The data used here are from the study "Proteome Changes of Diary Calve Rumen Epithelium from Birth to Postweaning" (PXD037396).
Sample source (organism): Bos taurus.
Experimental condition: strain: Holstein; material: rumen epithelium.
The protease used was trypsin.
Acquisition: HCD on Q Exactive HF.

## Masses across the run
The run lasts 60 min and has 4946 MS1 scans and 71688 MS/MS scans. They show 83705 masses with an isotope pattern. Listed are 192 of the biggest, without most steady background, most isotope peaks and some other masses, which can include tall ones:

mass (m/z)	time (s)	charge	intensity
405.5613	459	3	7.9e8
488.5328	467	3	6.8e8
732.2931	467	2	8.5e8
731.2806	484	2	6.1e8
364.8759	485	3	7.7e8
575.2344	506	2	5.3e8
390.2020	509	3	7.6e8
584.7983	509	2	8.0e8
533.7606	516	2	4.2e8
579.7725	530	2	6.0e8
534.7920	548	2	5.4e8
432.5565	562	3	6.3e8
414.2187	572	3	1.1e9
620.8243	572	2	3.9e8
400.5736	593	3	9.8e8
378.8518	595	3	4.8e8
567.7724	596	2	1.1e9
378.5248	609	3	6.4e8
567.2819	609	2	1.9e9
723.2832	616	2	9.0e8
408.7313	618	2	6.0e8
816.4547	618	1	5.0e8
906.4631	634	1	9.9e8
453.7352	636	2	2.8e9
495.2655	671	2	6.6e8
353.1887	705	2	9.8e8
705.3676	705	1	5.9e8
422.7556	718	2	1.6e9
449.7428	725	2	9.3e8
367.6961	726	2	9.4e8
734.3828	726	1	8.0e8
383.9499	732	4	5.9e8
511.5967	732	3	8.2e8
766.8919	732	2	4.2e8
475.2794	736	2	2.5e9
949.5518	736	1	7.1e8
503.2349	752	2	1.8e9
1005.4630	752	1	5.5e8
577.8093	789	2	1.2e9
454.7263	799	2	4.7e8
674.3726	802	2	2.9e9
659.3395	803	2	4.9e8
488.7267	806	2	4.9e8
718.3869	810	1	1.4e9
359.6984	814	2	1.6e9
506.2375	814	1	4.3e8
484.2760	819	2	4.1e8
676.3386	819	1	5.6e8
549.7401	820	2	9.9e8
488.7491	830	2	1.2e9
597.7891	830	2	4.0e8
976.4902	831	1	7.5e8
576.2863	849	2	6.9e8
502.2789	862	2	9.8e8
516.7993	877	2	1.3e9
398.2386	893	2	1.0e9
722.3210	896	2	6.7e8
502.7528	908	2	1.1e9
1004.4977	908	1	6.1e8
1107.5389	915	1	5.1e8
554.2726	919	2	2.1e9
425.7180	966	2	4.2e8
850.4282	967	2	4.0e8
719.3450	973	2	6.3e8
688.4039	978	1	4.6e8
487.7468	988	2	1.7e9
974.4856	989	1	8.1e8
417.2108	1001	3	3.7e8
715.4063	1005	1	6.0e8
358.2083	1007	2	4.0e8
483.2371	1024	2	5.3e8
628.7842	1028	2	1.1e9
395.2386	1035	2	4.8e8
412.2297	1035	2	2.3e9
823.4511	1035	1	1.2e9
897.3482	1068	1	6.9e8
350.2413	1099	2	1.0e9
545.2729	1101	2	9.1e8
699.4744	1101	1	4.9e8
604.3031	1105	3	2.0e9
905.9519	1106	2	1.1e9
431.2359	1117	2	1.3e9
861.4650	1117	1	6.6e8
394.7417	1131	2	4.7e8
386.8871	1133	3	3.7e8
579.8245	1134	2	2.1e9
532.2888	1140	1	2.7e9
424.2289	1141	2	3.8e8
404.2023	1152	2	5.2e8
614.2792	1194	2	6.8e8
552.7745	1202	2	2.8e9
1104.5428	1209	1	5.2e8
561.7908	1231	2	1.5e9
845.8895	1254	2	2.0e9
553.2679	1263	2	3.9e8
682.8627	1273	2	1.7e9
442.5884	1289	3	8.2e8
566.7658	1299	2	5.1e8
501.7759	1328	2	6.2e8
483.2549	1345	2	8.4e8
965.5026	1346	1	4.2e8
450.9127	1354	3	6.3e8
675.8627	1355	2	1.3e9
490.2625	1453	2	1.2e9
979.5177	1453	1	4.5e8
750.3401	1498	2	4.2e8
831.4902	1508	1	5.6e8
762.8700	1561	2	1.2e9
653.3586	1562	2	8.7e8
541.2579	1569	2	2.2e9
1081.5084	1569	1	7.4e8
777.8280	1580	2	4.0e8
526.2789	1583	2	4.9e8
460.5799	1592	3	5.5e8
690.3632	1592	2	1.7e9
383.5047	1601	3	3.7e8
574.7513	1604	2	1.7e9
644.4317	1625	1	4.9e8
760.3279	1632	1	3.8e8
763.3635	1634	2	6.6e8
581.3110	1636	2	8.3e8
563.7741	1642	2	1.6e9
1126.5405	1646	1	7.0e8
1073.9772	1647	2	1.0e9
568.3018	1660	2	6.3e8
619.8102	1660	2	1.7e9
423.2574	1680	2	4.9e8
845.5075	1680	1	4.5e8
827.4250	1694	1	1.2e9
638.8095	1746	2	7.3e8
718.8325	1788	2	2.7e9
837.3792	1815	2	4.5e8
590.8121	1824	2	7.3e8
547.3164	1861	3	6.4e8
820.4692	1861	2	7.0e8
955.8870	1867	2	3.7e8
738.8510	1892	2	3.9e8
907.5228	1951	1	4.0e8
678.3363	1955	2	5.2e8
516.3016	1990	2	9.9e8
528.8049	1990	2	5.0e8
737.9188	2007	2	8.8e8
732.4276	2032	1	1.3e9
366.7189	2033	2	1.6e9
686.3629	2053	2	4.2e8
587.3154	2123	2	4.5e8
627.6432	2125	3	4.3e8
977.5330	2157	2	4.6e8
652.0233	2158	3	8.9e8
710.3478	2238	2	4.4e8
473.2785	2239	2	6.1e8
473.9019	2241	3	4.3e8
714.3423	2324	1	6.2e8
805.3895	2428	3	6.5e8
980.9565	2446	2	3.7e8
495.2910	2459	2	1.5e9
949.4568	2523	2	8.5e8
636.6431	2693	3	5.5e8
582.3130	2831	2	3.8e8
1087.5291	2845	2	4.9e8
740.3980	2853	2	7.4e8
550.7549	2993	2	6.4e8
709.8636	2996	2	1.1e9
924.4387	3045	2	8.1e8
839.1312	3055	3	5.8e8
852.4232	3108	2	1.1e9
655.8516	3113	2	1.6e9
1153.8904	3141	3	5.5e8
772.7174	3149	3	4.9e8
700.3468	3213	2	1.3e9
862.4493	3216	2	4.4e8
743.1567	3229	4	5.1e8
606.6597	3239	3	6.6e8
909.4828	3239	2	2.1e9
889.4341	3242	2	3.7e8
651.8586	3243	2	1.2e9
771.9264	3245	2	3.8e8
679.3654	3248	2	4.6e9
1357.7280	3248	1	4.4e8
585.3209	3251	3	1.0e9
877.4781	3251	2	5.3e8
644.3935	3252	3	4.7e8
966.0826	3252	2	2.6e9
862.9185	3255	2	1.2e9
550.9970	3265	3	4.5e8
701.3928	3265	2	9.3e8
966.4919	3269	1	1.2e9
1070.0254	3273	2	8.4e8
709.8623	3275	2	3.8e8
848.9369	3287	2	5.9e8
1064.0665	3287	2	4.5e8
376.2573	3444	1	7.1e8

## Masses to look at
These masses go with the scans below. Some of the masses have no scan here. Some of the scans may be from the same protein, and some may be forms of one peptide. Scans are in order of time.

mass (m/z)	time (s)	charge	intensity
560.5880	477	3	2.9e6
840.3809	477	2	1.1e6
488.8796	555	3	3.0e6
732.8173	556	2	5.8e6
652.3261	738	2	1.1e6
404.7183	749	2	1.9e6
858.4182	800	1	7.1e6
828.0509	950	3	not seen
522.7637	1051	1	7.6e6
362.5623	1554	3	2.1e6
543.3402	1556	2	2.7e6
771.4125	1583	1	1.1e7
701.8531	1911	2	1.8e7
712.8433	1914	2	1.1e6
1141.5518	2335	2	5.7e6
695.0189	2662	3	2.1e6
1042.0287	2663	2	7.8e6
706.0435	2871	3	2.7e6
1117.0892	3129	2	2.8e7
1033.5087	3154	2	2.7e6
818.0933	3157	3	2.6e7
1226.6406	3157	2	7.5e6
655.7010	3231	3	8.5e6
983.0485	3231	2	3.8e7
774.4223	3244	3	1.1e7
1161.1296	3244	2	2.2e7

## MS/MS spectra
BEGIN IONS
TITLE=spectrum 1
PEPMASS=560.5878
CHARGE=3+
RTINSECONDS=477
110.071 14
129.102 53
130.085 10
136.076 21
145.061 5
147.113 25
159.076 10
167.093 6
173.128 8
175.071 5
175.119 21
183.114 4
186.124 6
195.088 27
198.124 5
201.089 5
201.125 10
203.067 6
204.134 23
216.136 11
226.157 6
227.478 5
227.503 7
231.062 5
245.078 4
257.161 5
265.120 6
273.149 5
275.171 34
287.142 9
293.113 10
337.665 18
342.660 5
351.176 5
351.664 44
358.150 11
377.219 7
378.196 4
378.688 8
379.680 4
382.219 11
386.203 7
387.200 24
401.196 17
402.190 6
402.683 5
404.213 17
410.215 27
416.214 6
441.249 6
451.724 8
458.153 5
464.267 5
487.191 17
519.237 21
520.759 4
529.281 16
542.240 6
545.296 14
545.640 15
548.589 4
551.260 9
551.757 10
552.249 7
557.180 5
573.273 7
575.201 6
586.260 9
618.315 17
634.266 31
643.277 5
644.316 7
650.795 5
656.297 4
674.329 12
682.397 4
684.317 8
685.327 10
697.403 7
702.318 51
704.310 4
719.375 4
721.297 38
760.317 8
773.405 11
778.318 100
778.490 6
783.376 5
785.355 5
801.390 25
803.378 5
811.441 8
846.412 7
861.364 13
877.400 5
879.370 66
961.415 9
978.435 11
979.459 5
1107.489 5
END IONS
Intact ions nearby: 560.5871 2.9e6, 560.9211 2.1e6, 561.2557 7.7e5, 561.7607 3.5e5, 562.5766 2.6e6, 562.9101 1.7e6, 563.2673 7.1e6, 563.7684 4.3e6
Marked peaks:
- y1, 147.113
- y2, 204.134
- y3, 275.171
- y4, 404.213
- y5, 519.237
- y6, 634.266
- y7, 721.297
- y8, 778.318
- y9, 879.370
- y10, 978.435
- y11, 1107.489
- y13^2+, 704.310
- b2, 216.136
- b4, 410.215
- b5, 573.273
- b5^2+, 287.142
- b6, 702.318
- b6^2+, 351.664
- b7, 801.390
- b7^2+, 401.196
- b8^2+, 451.724
- y1-H2O, 129.102
- y1-NH3, 130.085
- y2-H2O, 186.124
- y3-H2O, 257.161
- y4-H2O, 386.203
- y8-H2O, 760.317
- y9-H2O, 861.364
- y10-NH3, 961.415
- b2-H2O, 198.124
- b6-H2O, 684.317
- b6-H2O^2+, 342.660
- b7-H2O, 783.376
- a4, 382.219
- a6, 674.329
- int GS, 145.061
- int TG, 159.076
- int GH-CO, 167.093
- int VT-CO, 173.128
- int SD-CO, 175.071
- int VT-H2O, 183.114
- int GH, 195.088
- int EA, 201.089
- int VT, 201.125
- int SD, 203.067
- int DD, 231.062
- int DE, 245.078
- int YE-CO, 265.120
- int YE, 293.113
- int GHY, 358.150
- int GHYE, 487.191
- imm(H), 110.071
- imm(Y), 136.076
Rank 1: SKGHYEVTGSDDEAGK
Confidence in the match: near certain
From: AHNAK nucleoprotein (AHNAK, A0A3Q1NE82)

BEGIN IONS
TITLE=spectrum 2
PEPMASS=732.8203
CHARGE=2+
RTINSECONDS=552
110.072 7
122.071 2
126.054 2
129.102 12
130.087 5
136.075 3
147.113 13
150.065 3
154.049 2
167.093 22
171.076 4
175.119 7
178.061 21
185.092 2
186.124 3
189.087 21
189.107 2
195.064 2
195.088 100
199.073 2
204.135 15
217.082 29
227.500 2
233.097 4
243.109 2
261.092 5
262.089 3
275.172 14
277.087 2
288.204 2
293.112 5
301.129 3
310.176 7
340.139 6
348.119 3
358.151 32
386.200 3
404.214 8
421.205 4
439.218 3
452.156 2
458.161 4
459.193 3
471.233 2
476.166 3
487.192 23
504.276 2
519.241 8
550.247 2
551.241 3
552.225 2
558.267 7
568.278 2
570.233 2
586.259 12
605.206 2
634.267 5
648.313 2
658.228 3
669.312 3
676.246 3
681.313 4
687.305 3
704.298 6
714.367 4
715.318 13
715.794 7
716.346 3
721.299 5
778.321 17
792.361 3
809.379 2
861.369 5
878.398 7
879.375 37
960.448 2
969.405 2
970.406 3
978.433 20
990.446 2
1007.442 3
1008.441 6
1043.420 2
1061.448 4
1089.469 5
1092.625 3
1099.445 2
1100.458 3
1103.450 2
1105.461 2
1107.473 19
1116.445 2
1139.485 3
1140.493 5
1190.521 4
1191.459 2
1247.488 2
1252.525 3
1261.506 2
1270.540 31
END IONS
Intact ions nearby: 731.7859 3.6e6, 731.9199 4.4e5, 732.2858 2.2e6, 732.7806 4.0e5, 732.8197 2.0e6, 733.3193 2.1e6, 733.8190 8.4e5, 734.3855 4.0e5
Relative to scan 1, this peptide measures about 215.12 Da lighter. Recurring here: scan 1's y5, y6, y7, y8, y9, y10, y11 and y13^2+. Moved by the same mass: scan 1's b5 to 358.151 (b3 here), b6 to 487.192 (b4 here).
Marked peaks:
- y1, 147.113
- y2, 204.135
- y3, 275.172
- y4, 404.214
- y5, 519.241
- y6, 634.267
- y7, 721.299
- y8, 778.321
- y9, 879.375
- y10, 978.433
- y11, 1107.473
- y12, 1270.540
- y13^2+, 704.298
- b2, 195.088
- b3, 358.151
- b4, 487.192
- b5, 586.259
- b6, 687.305
- b12, 1261.506
- y1-H2O, 129.102
- y1-NH3, 130.087
- y2-H2O, 186.124
- y4-H2O, 386.200
- y9-H2O, 861.369
- y11-H2O, 1089.469
- y12-H2O, 1252.525
- b3-H2O, 340.139
- a2, 167.093
- a5, 558.267
- int YE, 293.112
- int HY, 301.129
- imm(H), 110.072
- imm(Y), 136.075
Rank 1: GHYEVTGSDDEAGK
Confidence in the match: near certain
From: AHNAK nucleoprotein (AHNAK, A0A3Q1NE82)

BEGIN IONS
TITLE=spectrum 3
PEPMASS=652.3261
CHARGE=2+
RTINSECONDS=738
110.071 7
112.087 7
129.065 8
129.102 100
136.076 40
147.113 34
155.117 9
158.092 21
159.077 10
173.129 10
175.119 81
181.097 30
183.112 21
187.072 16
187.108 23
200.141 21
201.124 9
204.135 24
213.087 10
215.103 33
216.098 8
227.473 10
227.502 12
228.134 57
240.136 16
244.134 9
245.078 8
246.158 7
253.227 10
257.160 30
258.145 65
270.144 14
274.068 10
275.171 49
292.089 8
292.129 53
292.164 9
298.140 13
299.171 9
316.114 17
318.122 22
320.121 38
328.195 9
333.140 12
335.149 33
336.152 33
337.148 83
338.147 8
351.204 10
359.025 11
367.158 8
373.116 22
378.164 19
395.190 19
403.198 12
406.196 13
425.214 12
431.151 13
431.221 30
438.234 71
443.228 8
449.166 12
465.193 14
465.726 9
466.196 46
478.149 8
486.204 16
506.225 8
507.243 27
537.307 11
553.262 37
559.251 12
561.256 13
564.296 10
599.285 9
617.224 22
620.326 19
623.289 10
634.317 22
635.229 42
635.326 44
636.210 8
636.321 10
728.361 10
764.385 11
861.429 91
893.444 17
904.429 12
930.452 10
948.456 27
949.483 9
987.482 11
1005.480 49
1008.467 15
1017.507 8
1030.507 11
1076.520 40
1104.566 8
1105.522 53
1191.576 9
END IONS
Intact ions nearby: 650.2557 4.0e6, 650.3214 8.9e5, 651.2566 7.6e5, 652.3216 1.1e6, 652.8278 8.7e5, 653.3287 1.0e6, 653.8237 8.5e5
Marked peaks:
- y1, 147.113
- y6, 564.296
- y7, 635.326
- y8, 764.385
- y9, 861.429
- y9^2+, 431.221
- y10, 948.456
- y11, 1005.480
- y12, 1076.520
- b2, 129.065
- b3, 228.134
- b4, 299.171
- b6, 443.228
- y1-H2O, 129.102
- y10-H2O, 930.452
- y10-H2O^2+, 465.726
- y11-H2O, 987.482
- b6-H2O, 425.214
- a3, 200.141
- int AGS, 216.098
- int ASV-H2O, 240.136
- int ASV, 258.145
- int PEA, 298.140
Rank 1: AGVAGSPEASVSGSK
Confidence in the match: near certain
From: AHNAK nucleoprotein (AHNAK, A0A3Q1NE82)

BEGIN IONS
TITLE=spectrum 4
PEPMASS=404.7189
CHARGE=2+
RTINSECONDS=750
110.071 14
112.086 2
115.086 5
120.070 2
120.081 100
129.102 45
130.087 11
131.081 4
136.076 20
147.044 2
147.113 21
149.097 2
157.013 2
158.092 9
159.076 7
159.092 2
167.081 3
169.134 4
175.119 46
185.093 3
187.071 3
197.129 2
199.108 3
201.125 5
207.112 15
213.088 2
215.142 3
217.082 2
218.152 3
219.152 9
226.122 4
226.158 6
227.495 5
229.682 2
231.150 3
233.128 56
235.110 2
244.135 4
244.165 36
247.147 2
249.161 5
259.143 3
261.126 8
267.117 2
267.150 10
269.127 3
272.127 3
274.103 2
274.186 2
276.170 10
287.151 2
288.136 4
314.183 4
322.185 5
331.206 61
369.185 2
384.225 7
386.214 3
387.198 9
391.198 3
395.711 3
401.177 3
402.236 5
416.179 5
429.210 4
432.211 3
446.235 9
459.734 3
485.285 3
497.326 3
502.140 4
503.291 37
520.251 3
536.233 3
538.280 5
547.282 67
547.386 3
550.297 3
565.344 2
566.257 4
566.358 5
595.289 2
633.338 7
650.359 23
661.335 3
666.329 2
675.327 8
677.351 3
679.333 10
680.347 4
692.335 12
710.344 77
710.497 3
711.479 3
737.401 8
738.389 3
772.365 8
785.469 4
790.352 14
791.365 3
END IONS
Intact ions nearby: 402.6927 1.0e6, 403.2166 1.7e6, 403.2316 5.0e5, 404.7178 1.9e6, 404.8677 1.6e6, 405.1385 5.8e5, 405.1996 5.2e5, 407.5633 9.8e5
Marked peaks:
- y1, 175.119
- y2, 276.170
- y4, 503.291
- y5, 650.359
- y6, 737.401
- b2, 159.076
- y1-NH3, 158.092
- y2-NH3, 259.143
- y3-H2O, 386.214
- y4-H2O, 485.285
- y5-NH3, 633.338
- b3-H2O, 288.136
- b4-H2O, 387.198
- a2, 131.081
- prec-H2O^2+, 395.711
- imm(R-NH3), 112.086
- imm(F), 120.081
Rank 1: ASFVQTR
Confidence in the match: toss-up
From: Phosphatidylinositol-3-phosphatase SAC1 (SACM1L, A6QL88), if the peptide is right

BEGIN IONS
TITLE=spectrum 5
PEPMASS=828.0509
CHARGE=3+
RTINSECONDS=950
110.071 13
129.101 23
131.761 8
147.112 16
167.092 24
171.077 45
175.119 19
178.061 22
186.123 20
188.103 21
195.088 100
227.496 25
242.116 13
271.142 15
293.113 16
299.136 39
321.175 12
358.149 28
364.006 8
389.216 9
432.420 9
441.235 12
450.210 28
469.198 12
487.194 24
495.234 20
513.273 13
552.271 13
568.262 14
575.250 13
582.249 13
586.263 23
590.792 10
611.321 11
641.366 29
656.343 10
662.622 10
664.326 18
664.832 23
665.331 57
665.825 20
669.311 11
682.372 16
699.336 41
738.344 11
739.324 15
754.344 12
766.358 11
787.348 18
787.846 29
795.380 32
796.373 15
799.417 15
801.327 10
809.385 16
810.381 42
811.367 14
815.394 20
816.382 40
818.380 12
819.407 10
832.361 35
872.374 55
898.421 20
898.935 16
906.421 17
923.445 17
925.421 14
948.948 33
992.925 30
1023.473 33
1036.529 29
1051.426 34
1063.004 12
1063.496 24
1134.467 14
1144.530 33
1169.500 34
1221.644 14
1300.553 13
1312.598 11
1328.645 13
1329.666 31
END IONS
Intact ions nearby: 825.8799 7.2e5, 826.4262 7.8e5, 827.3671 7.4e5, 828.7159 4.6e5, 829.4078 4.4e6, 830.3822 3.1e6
Relative to scan 2, the neutral mass is about 1017.50 Da heavier. Shared peaks include scan 2's b2, b3, b4, b5 and y1. Moved by the same mass: scan 2's y2 to 1221.644 (y13 here).
Marked peaks:
- y1, 147.112
- y3, 321.175
- y5, 495.234
- y9, 795.380
- y10, 923.445
- y11, 1036.529
- y13, 1221.644
- y13^2+, 611.321
- y19^2+, 898.421
- y20^2+, 948.948
- y22^2+, 1063.004
- y23^2+, 1144.530
- b2, 195.088
- b3, 358.149
- b4, 487.194
- b5, 586.263
- y1-H2O, 129.101
- y10-NH3, 906.421
- b5-H2O, 568.262
- b6-H2O, 669.311
- a2, 167.092
- imm(H), 110.071
- y22^2+ iso1, 1063.496
Rank 1: GHYEVTGSDDEAGKLQGSGVSSSSK
Confidence in the match: near certain
From: AHNAK nucleoprotein (AHNAK, A0A3Q1NE82)

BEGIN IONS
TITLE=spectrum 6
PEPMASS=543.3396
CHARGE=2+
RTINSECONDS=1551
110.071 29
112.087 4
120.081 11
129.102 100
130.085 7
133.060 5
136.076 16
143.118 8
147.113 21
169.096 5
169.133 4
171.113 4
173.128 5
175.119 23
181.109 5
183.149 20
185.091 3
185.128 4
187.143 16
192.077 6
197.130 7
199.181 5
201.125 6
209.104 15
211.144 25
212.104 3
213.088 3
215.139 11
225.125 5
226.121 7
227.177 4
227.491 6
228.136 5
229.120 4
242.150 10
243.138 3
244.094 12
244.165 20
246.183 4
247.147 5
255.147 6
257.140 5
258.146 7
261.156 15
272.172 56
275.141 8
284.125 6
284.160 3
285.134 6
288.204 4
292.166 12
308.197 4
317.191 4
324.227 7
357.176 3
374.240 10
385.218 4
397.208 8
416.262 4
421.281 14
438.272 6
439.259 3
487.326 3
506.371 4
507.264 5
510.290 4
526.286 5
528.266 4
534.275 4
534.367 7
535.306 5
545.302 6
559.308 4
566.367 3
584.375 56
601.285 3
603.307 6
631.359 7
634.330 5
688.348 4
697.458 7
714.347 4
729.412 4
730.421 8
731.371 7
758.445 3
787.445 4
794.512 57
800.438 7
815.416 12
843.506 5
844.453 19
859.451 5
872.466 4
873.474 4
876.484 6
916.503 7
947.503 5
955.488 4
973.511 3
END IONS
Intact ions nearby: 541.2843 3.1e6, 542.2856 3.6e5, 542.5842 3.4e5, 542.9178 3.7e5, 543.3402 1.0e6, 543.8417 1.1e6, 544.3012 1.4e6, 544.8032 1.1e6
Marked peaks:
- y1, 147.113
- y2, 261.156
- y3, 374.240
- y4, 487.326
- y4^2+, 244.165
- y5, 584.375
- y6, 697.458
- y7, 794.512
- b2, 292.166
- y1-H2O, 129.102
- y1-NH3, 130.085
- b2-NH3, 275.141
- b4-NH3^2+, 243.138
- int PLP, 308.197
- int LPL, 324.227
- int PLPL, 421.281
- int PLIN, 438.272
- int PLPLI, 534.367
- imm(Y), 136.076
Rank 1: YKPLPLINK
Confidence in the match: near certain
From: Phosphatidylinositol-3-phosphatase SAC1 (SACM1L, A6QL88)

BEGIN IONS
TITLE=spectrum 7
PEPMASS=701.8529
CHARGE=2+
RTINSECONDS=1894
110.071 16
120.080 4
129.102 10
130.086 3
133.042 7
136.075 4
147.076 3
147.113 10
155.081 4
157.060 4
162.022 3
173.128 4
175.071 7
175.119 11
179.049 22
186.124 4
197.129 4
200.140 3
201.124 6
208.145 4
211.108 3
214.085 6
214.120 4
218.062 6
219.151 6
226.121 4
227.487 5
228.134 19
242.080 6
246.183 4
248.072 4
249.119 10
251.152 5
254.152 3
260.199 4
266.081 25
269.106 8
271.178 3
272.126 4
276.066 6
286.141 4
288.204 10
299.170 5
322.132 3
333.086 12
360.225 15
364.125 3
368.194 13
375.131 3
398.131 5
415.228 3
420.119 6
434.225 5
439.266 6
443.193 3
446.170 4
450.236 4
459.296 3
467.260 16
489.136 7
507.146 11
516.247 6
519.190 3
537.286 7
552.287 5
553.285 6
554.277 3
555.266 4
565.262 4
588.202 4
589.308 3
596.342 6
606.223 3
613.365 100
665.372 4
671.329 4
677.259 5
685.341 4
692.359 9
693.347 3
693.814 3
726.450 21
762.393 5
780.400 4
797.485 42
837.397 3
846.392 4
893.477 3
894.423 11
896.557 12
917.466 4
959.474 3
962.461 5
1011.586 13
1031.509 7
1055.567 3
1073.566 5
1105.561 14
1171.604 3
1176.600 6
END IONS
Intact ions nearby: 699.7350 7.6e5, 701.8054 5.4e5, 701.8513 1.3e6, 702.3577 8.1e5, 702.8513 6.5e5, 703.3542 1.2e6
Marked peaks:
- y1, 147.113
- y2, 246.183
- y3, 360.225
- y4, 459.296
- y6, 613.365
- y7, 726.450
- y8, 797.485
- y9, 896.557
- y10, 1011.586
- y11, 1171.604
- b2, 175.071
- b5, 507.146
- b6, 606.223
- b7, 677.259
- y1-H2O, 129.102
- y1-NH3, 130.086
- y6-NH3, 596.342
- b2-H2O, 157.060
- b3-H2O, 214.085
- b5-H2O, 489.136
- b6-H2O, 588.202
- a2, 147.076
- prec-NH3^2+, 693.347
- int PGV, 254.152
- int DVA, 286.141
- int GC[+57.0215]D, 333.086
- int PGVN, 368.194
- int C[+57.0215]DV, 375.131
- int SGC[+57.0215]D, 420.119
- int C[+57.0215]DVA, 446.170
- int PGVNV, 467.260
- imm(C(cam)), 133.042
Rank 1: SSGC[+57.0215]DVALPGVNVK
Confidence in the match: near certain
From: AHNAK nucleoprotein (AHNAK, A0A3Q1NE82)

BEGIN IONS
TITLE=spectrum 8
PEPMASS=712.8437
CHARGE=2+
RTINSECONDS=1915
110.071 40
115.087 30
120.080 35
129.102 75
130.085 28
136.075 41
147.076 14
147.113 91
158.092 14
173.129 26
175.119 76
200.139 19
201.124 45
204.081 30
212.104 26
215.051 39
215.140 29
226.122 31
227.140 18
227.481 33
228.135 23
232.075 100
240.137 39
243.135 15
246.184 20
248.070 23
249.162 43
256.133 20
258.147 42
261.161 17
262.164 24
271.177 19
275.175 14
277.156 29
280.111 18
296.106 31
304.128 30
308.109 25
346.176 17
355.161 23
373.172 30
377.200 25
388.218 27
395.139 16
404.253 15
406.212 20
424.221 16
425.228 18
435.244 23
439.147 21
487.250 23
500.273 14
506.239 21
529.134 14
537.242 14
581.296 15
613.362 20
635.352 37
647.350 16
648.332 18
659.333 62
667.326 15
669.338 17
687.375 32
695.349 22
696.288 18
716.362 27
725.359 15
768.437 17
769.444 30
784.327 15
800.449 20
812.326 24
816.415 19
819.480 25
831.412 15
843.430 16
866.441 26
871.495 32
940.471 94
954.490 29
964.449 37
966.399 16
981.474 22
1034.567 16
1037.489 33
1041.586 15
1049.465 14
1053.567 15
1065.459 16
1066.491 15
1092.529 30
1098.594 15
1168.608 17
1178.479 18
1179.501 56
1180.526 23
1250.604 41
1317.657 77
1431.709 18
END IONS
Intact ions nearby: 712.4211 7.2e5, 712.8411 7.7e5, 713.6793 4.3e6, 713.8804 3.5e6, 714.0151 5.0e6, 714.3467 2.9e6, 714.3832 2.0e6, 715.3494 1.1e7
Marked peaks:
- y1, 147.113
- y2, 246.184
- y6, 613.362
- y12, 1250.604
- y13^2+, 669.338
- b5, 529.134
- b8, 812.326
- b10, 966.399
- b11, 1065.459
- b12, 1179.501
- y1-H2O, 129.102
- y1-NH3, 130.085
- a2, 147.076
- a8, 784.327
Rank 1: SSGC[+57.0215]DVALPGVNVK + a sodium ion in place of a proton (+21.982 Da) (site open)
Confidence in the match: toss-up
From: AHNAK nucleoprotein (AHNAK, A0A3Q1NE82), if the peptide is right

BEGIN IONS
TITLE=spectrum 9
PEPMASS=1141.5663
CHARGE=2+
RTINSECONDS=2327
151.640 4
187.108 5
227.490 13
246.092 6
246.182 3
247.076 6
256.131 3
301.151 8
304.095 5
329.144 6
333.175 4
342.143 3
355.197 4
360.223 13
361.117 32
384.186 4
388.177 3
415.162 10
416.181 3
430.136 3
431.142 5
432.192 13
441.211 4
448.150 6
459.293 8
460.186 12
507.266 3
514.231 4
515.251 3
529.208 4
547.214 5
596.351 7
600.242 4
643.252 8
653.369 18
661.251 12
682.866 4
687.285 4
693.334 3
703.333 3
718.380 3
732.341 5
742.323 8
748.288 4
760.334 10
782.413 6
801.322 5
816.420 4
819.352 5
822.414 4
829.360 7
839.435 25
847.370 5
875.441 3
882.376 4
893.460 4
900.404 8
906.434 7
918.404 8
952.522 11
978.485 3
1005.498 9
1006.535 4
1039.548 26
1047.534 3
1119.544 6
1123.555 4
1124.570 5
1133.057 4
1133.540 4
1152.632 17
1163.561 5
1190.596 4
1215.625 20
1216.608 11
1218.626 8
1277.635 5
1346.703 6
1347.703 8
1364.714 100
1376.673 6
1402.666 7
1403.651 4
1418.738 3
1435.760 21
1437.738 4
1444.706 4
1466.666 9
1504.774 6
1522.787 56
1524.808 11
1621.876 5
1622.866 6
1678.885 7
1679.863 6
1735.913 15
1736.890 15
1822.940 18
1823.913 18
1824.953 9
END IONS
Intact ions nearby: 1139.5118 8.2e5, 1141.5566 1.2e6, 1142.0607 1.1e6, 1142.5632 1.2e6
Marked peaks:
- y2, 246.182
- y3, 360.223
- y4, 459.293
- y5, 596.351
- y6, 653.369
- y7, 782.413
- y8, 839.435
- y9, 952.522
- y10, 1039.548
- y11, 1152.632
- y13, 1364.714
- y13^2+, 682.866
- y14, 1435.760
- y14^2+, 718.380
- y15, 1522.787
- y16, 1621.876
- y17, 1678.885
- y18, 1735.913
- y19, 1822.940
- b3, 246.092
- b4, 361.117
- b5, 460.186
- b6, 547.214
- b8, 661.251
- b9, 760.334
- b10, 847.370
- b11, 918.404
- y8-NH3, 822.414
- y13-H2O, 1346.703
- y13-NH3, 1347.703
- y14-NH3, 1418.738
- y15-H2O, 1504.774
- b6-H2O, 529.208
- b8-H2O, 643.252
- b9-H2O, 742.323
- b10-H2O, 829.360
- b11-H2O, 900.404
- a5, 432.192
- prec-NH3^2+, 1133.057
- int VS, 187.108
- int MD, 247.076
- int SAP, 256.131
- int VSGG, 301.151
- int GMD, 304.095
- int VSAP, 355.197
- y16 iso1, 1622.866
Rank 1: GGMDVSGGVSAPDISLGEGHVNVK
Confidence in the match: very likely
From: AHNAK nucleoprotein (AHNAK, A0A3Q1NE82)

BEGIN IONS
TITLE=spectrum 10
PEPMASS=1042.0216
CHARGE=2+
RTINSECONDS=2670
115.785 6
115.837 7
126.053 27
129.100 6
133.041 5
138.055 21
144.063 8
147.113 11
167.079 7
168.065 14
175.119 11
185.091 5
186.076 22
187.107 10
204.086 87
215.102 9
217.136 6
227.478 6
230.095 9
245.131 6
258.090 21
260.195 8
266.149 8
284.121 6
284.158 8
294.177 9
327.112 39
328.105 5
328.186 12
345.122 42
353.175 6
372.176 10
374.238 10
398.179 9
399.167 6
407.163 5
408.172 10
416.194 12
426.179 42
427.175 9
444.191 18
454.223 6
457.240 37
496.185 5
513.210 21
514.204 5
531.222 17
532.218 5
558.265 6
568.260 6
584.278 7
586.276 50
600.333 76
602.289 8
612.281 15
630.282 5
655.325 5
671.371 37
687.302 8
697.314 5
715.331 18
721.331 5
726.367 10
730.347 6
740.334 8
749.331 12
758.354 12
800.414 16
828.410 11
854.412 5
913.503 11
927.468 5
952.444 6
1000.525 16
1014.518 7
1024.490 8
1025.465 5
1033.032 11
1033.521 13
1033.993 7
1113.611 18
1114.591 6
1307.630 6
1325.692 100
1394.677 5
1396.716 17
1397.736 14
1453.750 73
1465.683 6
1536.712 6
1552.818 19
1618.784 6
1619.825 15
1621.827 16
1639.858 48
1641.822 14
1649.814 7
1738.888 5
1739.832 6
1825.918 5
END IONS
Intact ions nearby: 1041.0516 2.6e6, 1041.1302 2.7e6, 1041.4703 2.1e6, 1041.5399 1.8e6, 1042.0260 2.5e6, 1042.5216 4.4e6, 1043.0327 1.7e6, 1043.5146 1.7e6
Marked peaks:
- y1, 147.113
- y2, 260.195
- y4, 374.238
- y6, 600.333
- y7, 671.371
- y8, 800.414
- y9, 913.503
- y10, 1000.525
- y11, 1113.611
- y13, 1325.692
- y14, 1396.716
- y15, 1453.750
- y16, 1552.818
- y17, 1639.858
- b2, 258.090
- b3, 345.122
- b4, 444.191
- b5, 531.222
- b6, 630.282
- b8, 758.354
- y17-H2O, 1621.827
- b3-H2O, 327.112
- b4-H2O, 426.179
- b5-H2O, 513.210
- b6-H2O, 612.281
- b8-H2O, 740.334
- b15-H2O, 1465.683
- a1, 133.041
- a2, 230.095
- a4, 416.194
- int PS-H2O, 167.079
- int PS, 185.091
- int SV, 187.107
- int PSV-H2O, 266.149
- int APD, 284.121
- int PSV, 284.158
- int PDLSLE, 655.325
Rank 1: C[+57.0215]PSVSVGAPDLSLEAPEGGIK
Confidence in the match: near certain
From: AHNAK nucleoprotein (AHNAK, A0A3Q1NE82)

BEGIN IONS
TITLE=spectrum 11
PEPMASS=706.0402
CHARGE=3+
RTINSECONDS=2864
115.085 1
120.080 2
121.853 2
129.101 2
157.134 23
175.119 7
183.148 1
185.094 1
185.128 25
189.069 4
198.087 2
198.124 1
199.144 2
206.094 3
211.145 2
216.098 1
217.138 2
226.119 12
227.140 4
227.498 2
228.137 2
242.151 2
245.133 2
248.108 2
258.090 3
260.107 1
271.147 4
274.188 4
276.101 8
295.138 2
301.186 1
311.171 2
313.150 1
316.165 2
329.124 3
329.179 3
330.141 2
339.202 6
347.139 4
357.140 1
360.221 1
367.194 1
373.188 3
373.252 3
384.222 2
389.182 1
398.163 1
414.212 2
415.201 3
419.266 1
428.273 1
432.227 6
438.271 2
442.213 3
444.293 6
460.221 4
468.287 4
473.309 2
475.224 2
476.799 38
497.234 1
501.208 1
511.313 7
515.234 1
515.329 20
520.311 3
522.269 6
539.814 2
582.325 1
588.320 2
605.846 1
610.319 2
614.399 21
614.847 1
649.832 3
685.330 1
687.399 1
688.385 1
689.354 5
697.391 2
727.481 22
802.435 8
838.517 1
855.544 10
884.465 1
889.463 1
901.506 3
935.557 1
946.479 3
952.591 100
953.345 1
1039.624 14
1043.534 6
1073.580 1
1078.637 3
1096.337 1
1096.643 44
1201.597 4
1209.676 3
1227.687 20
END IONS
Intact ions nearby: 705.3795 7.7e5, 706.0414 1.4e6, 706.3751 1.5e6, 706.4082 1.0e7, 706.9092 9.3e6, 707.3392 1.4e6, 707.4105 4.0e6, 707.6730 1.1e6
Marked peaks:
- y3, 360.221
- y4, 473.309
- y6, 687.399
- y8, 889.463
- y9, 946.479
- y10, 1043.534
- y10^2+, 522.269
- y12, 1201.597
- b7, 802.435
- b10, 1073.580
- y1-H2O, 129.101
- imm(F), 120.080
Rank 1: MKLPQFGISAPGSDVDINVK
Confidence in the match: very likely
From: AHNAK nucleoprotein (AHNAK, A0A3Q1NE82)
Probably co-isolated: ALMGSPQLVAAVVR [z=2] - y1 175.119, b2 185.128, y2 274.188, b3 316.165, b4 373.188, y3 373.252, y4 444.293, b5 460.221, y5 515.329, y6 614.399, b7 685.330, y7 727.481, y9 952.591, y10 1039.624, y11 1096.643, y12 1227.687

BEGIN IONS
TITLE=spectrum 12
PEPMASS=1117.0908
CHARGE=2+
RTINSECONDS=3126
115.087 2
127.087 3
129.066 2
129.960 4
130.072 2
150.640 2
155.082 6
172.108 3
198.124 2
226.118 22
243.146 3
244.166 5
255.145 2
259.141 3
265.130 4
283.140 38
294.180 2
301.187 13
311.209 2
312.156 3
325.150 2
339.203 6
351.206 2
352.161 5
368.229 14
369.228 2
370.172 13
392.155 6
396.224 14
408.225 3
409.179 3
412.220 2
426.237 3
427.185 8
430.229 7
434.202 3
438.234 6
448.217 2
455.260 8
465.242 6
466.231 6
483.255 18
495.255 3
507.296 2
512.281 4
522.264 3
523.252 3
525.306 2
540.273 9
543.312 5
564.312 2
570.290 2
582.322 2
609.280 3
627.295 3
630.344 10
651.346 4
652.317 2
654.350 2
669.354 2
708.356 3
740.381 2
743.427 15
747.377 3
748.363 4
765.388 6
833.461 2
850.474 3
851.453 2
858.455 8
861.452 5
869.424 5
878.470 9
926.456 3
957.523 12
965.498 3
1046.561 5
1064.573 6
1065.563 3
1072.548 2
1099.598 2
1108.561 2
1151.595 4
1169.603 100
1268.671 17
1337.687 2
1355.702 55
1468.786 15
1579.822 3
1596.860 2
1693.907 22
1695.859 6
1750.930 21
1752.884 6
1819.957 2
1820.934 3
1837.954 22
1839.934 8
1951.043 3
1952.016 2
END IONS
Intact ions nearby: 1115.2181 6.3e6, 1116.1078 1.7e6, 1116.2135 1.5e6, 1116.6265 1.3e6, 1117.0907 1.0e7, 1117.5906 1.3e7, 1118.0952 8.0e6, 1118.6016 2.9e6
Marked peaks:
- y2, 244.166
- y3, 301.187
- y4, 430.229
- y5, 543.312
- y6, 630.344
- y7, 743.427
- y8, 858.455
- y9, 957.523
- y10, 1072.548
- y11, 1169.603
- y12, 1268.671
- y13, 1355.702
- y14, 1468.786
- y15, 1596.860
- y16, 1693.907
- y17, 1750.930
- y18, 1837.954
- y19, 1951.043
- b2, 155.082
- b3, 283.140
- b4, 396.224
- b5, 483.255
- b6, 540.273
- b8, 765.388
- b9, 878.470
- b10, 965.498
- b11, 1064.573
- y4-H2O, 412.220
- y5-H2O, 525.306
- y11-H2O, 1151.595
- y13-H2O, 1337.687
- y13-H2O^2+, 669.354
- y15-NH3, 1579.822
- y18-H2O, 1819.957
- y18-NH3, 1820.934
- b3-H2O, 265.130
- b5-H2O, 465.242
- b5-NH3, 466.231
- b6-H2O, 522.264
- b6-NH3, 523.252
- b8-H2O, 747.377
- b8-NH3, 748.363
- b9-NH3, 861.452
- b11-H2O, 1046.561
- a2, 127.087
- a3, 255.145
- a4, 368.229
- a5, 455.260
- a6, 512.281
- a9, 850.474
- prec-NH3^2+, 1108.561
- int PQ-CO, 198.124
- int PQ, 226.118
- int VPD, 312.156
- int PQI, 339.203
- int SGPQ, 370.172
- int PQIS, 426.237
- int PDVD, 427.185
- int PDVDLS, 627.295
Rank 1: GPQISGPQISVPDVDLSLEGPK
Confidence in the match: near certain
From: AHNAK nucleoprotein (AHNAK, A0A3Q1NE82)

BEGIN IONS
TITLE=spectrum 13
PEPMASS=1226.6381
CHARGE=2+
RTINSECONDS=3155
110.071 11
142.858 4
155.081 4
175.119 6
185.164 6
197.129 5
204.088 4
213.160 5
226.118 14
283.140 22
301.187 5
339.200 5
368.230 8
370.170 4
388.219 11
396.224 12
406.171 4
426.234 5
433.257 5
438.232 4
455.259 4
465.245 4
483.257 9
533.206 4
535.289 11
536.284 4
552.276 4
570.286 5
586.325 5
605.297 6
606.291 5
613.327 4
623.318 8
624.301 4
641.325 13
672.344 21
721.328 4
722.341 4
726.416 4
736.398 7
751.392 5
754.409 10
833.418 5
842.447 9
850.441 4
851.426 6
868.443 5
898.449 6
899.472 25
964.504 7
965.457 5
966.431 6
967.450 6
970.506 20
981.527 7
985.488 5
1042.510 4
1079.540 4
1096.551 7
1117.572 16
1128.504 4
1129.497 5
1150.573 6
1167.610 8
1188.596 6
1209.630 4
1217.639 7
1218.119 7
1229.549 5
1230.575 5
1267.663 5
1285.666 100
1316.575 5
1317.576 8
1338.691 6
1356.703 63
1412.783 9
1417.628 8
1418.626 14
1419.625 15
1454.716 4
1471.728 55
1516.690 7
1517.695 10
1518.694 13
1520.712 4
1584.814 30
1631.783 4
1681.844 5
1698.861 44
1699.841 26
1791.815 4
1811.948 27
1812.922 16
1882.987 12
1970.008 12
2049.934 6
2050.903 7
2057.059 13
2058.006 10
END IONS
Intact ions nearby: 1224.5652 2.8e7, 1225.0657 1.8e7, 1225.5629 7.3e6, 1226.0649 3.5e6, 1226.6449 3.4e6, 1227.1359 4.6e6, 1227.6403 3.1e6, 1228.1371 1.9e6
Marked peaks:
- y3, 301.187
- y4, 388.219
- y5, 535.289
- y6, 672.344
- y8, 842.447
- y9, 899.472
- y10, 970.506
- y11, 1117.572
- y13, 1285.666
- y14, 1356.703
- y15, 1471.728
- y16, 1584.814
- y17, 1698.861
- y18, 1811.948
- y19, 1882.987
- y20, 1970.008
- y21, 2057.059
- b2, 155.081
- b3, 283.140
- b4, 396.224
- b5, 483.257
- b6, 570.286
- b7, 641.325
- b8, 754.409
- b9, 868.443
- b10, 981.527
- b11, 1096.551
- b12, 1167.610
- y13-H2O, 1267.663
- y14-H2O, 1338.691
- y15-NH3, 1454.716
- y17-NH3, 1681.844
- b5-H2O, 465.245
- b6-H2O, 552.276
- b7-H2O, 623.318
- b7-NH3, 624.301
- b8-H2O, 736.398
- b9-H2O, 850.441
- b9-NH3, 851.426
- b10-NH3, 964.504
- b11-NH3, 1079.540
- b12-NH3, 1150.573
- a4, 368.230
- a5, 455.259
- a7, 613.327
- a8, 726.416
- prec-H2O^2+, 1217.639
- prec-NH3^2+, 1218.119
- int PQ, 226.118
- int PQL, 339.200
- int PQLS, 426.234
- imm(H), 110.071
Rank 1: GPQLSSALNLDAPAFAGGLHFSGPK
Confidence in the match: near certain
From: AHNAK nucleoprotein (AHNAK, A0A3Q1NE82)

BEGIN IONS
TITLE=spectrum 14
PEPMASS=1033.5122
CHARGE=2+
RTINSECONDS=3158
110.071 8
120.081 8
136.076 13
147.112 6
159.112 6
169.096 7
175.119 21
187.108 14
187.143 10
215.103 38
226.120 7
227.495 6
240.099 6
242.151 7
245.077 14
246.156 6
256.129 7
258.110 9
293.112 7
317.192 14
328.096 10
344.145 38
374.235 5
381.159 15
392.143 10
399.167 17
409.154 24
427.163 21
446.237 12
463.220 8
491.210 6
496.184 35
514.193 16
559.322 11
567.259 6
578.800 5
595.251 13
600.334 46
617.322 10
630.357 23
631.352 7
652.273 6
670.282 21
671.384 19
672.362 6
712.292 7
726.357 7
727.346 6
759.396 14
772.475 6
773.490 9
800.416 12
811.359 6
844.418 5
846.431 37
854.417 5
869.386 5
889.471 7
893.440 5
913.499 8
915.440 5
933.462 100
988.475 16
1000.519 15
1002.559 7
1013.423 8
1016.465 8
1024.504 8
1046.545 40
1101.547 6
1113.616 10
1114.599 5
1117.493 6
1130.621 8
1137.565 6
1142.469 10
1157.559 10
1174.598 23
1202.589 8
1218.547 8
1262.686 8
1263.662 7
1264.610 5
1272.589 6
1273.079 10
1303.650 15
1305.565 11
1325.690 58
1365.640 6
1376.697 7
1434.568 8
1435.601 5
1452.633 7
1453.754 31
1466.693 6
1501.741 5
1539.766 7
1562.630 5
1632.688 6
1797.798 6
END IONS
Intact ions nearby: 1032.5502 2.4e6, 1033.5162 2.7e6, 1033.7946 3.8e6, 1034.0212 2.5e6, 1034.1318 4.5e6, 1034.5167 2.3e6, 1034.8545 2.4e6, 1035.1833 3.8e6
Against scan 10, this peptide measures about 17.02 Da lighter. Shared peaks include that scan's y4, y6, y8, y9, y10, y11, y13 and y15. Moved by the same mass: scan 10's b3 to 328.096, b4 to 427.163, b5 to 514.193.
Marked peaks:
- y1, 147.112
- y4, 374.235
- y6, 600.334
- y8, 800.416
- y9, 913.499
- y10, 1000.519
- y11, 1113.616
- y13, 1325.690
- y15, 1453.754
- b3, 328.096
- b4, 427.163
- b5, 514.193
- b7, 670.282
- b15, 1466.693
- b4-H2O, 409.154
- b5-H2O, 496.184
- b6-H2O, 595.251
- b7-H2O, 652.273
- a4, 399.167
- prec-H2O^2+, 1024.504
- int GAP, 226.120
Rank 1: C[+39.9949]PSVSVGAPDLSLEAPEGGIK
Confidence in the match: likely
From: AHNAK nucleoprotein (AHNAK, A0A3Q1NE82), if the peptide is right

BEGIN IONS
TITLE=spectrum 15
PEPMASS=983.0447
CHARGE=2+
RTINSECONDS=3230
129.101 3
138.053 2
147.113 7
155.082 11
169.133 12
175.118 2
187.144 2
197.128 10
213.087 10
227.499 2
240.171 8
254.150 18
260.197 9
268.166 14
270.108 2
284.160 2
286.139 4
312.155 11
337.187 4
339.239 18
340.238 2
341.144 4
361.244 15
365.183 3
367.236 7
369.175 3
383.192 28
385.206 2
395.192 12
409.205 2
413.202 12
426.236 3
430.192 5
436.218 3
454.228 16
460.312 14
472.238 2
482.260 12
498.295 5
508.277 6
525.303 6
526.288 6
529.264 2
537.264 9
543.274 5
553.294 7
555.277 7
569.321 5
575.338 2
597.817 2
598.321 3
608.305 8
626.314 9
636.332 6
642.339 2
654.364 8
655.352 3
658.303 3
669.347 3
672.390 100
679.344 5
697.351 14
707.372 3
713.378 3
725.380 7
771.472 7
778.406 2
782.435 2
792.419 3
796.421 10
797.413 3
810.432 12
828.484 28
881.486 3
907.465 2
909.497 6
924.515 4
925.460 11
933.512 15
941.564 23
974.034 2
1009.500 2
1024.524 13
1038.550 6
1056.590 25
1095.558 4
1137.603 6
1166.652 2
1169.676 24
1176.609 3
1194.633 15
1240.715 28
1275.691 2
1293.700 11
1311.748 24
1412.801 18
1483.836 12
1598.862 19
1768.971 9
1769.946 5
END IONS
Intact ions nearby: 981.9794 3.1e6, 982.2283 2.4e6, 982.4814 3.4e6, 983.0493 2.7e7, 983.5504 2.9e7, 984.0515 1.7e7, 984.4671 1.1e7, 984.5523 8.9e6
Marked peaks:
- y1, 147.113
- y2, 260.197
- y3, 361.244
- y4, 460.312
- y5, 575.338
- y6, 672.390
- y8, 828.484
- y9, 941.564
- y10, 1056.590
- y11, 1169.676
- y12, 1240.715
- y13, 1311.748
- y14, 1412.801
- y15, 1483.836
- y16, 1598.862
- y18, 1768.971
- y19^2+, 933.512
- b2, 197.128
- b3, 254.150
- b4, 367.236
- b5, 482.260
- b6, 553.294
- b8, 725.380
- b9, 796.421
- b10, 909.497
- b11, 1024.524
- b12, 1137.603
- b13, 1194.633
- b14, 1293.700
- y1-H2O, 129.101
- y19-H2O^2+, 924.515
- b7-H2O, 636.332
- b8-H2O, 707.372
- b9-H2O, 778.406
- b13-H2O, 1176.609
- b14-H2O, 1275.691
- a2, 169.133
- a4, 339.239
- a6, 525.303
- prec-H2O^2+, 974.034
- int PG, 155.082
- int PD, 213.087
- int PGI, 268.166
- int GID, 286.139
- int VPD, 312.155
- int GVPD, 369.175
- int PGID, 383.192
- int DIGV, 385.206
- int PDVT, 413.202
- int PGIDA, 454.228
- int PDVTL, 526.288
- int PGIDAT, 555.277
Rank 1: VPGIDATAALDIGVPDVTLK
Confidence in the match: near certain
From: AHNAK nucleoprotein (AHNAK, A0A3Q1NE82)

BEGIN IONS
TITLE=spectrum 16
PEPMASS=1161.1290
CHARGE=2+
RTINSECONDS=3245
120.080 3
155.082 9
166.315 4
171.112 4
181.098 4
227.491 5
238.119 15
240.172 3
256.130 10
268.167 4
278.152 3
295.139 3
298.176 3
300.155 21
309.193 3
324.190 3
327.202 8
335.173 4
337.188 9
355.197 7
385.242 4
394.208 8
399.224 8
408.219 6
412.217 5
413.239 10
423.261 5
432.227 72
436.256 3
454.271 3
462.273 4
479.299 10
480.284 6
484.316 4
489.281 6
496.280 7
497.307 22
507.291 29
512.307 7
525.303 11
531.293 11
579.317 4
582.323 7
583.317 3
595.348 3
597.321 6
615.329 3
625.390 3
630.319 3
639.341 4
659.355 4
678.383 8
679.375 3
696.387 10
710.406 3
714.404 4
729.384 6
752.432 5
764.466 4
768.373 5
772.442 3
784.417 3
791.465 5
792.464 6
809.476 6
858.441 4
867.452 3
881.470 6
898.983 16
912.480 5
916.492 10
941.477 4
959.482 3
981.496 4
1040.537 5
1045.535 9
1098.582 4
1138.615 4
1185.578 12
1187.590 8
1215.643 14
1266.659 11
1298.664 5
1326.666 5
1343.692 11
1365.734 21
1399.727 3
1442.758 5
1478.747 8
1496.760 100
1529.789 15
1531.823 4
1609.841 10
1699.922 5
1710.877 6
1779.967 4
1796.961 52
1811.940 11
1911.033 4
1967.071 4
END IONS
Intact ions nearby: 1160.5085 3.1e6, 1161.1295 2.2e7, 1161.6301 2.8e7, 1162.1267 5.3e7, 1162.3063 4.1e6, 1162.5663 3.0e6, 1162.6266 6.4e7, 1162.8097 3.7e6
Marked peaks:
- y2, 278.152
- y3, 335.173
- y4, 432.227
- y5, 531.293
- y6, 659.355
- y7, 772.442
- y9, 916.492
- y10, 1045.535
- y12, 1215.643
- y13, 1343.692
- y14, 1442.758
- y15, 1529.789
- y17, 1699.922
- y18, 1796.961
- y18^2+, 898.983
- y20, 1967.071
- b2, 155.082
- b3, 256.130
- b4, 355.197
- b5, 412.217
- b6, 525.303
- b8, 679.375
- b9, 792.464
- y13-NH3, 1326.666
- b3-H2O, 238.119
- b4-H2O, 337.188
- b5-H2O, 394.208
- b6-H2O, 507.291
- b17-H2O, 1531.823
- a4, 327.202
- a6, 497.307
- a9, 764.466
- int GL, 171.112
- int GLP, 268.167
- int PTV, 298.176
- int GLE, 300.155
- int PGISVQ, 582.323
Rank 1: GPTVGLPGISVQGLEGSLQVPGMK
Confidence in the match: near certain
From: AHNAK nucleoprotein (AHNAK, A0A3Q1NE82)

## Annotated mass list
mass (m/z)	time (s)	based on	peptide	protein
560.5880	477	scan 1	SKGHYEVTGSDDEAGK	AHNAK
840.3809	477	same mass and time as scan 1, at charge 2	SKGHYEVTGSDDEAGK	AHNAK
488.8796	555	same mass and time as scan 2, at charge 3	GHYEVTGSDDEAGK	AHNAK
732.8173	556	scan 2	GHYEVTGSDDEAGK	AHNAK
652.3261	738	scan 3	AGVAGSPEASVSGSK	AHNAK
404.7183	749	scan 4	ASFVQTR (uncertain)	SACM1L, if the peptide is right
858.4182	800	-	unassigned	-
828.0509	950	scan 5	GHYEVTGSDDEAGKLQGSGVSSSSK	AHNAK
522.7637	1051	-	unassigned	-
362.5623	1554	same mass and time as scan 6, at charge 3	YKPLPLINK	SACM1L
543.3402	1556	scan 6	YKPLPLINK	SACM1L
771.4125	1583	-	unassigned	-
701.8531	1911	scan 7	SSGC[+57.0215]DVALPGVNVK	AHNAK
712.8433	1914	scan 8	SSGC[+57.0215]DVALPGVNVK + a sodium ion in place of a proton (+21.982 Da) (site open) (only a guess)	AHNAK, if the peptide is right
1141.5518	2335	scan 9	GGMDVSGGVSAPDISLGEGHVNVK	AHNAK
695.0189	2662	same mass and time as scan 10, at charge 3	C[+57.0215]PSVSVGAPDLSLEAPEGGIK	AHNAK
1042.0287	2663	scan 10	C[+57.0215]PSVSVGAPDLSLEAPEGGIK	AHNAK
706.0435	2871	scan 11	MKLPQFGISAPGSDVDINVK	AHNAK
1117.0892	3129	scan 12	GPQISGPQISVPDVDLSLEGPK	AHNAK
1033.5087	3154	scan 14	C[+39.9949]PSVSVGAPDLSLEAPEGGIK (uncertain)	AHNAK, if the peptide is right
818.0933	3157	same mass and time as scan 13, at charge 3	GPQLSSALNLDAPAFAGGLHFSGPK	AHNAK
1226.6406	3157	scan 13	GPQLSSALNLDAPAFAGGLHFSGPK	AHNAK
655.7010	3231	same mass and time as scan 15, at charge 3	VPGIDATAALDIGVPDVTLK	AHNAK
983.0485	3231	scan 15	VPGIDATAALDIGVPDVTLK	AHNAK
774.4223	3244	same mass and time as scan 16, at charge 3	GPTVGLPGISVQGLEGSLQVPGMK	AHNAK
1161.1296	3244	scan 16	GPTVGLPGISVQGLEGSLQVPGMK	AHNAK

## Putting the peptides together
- Scans 1, 2, 3, 5, 7, 9, 10, 11, 12, 13, 15 and 16: 12 peptides of AHNAK nucleoprotein (AHNAK, A0A3Q1NE82). These scans cover residues 5089-5108, 5124-5144, 5148-5167, 5191-5212, 5225-5262, 5318-5341, 5349-5373, 5476-5490 and 5582-5608 of its 5640 residues. Scans 8 and 14 may belong here too.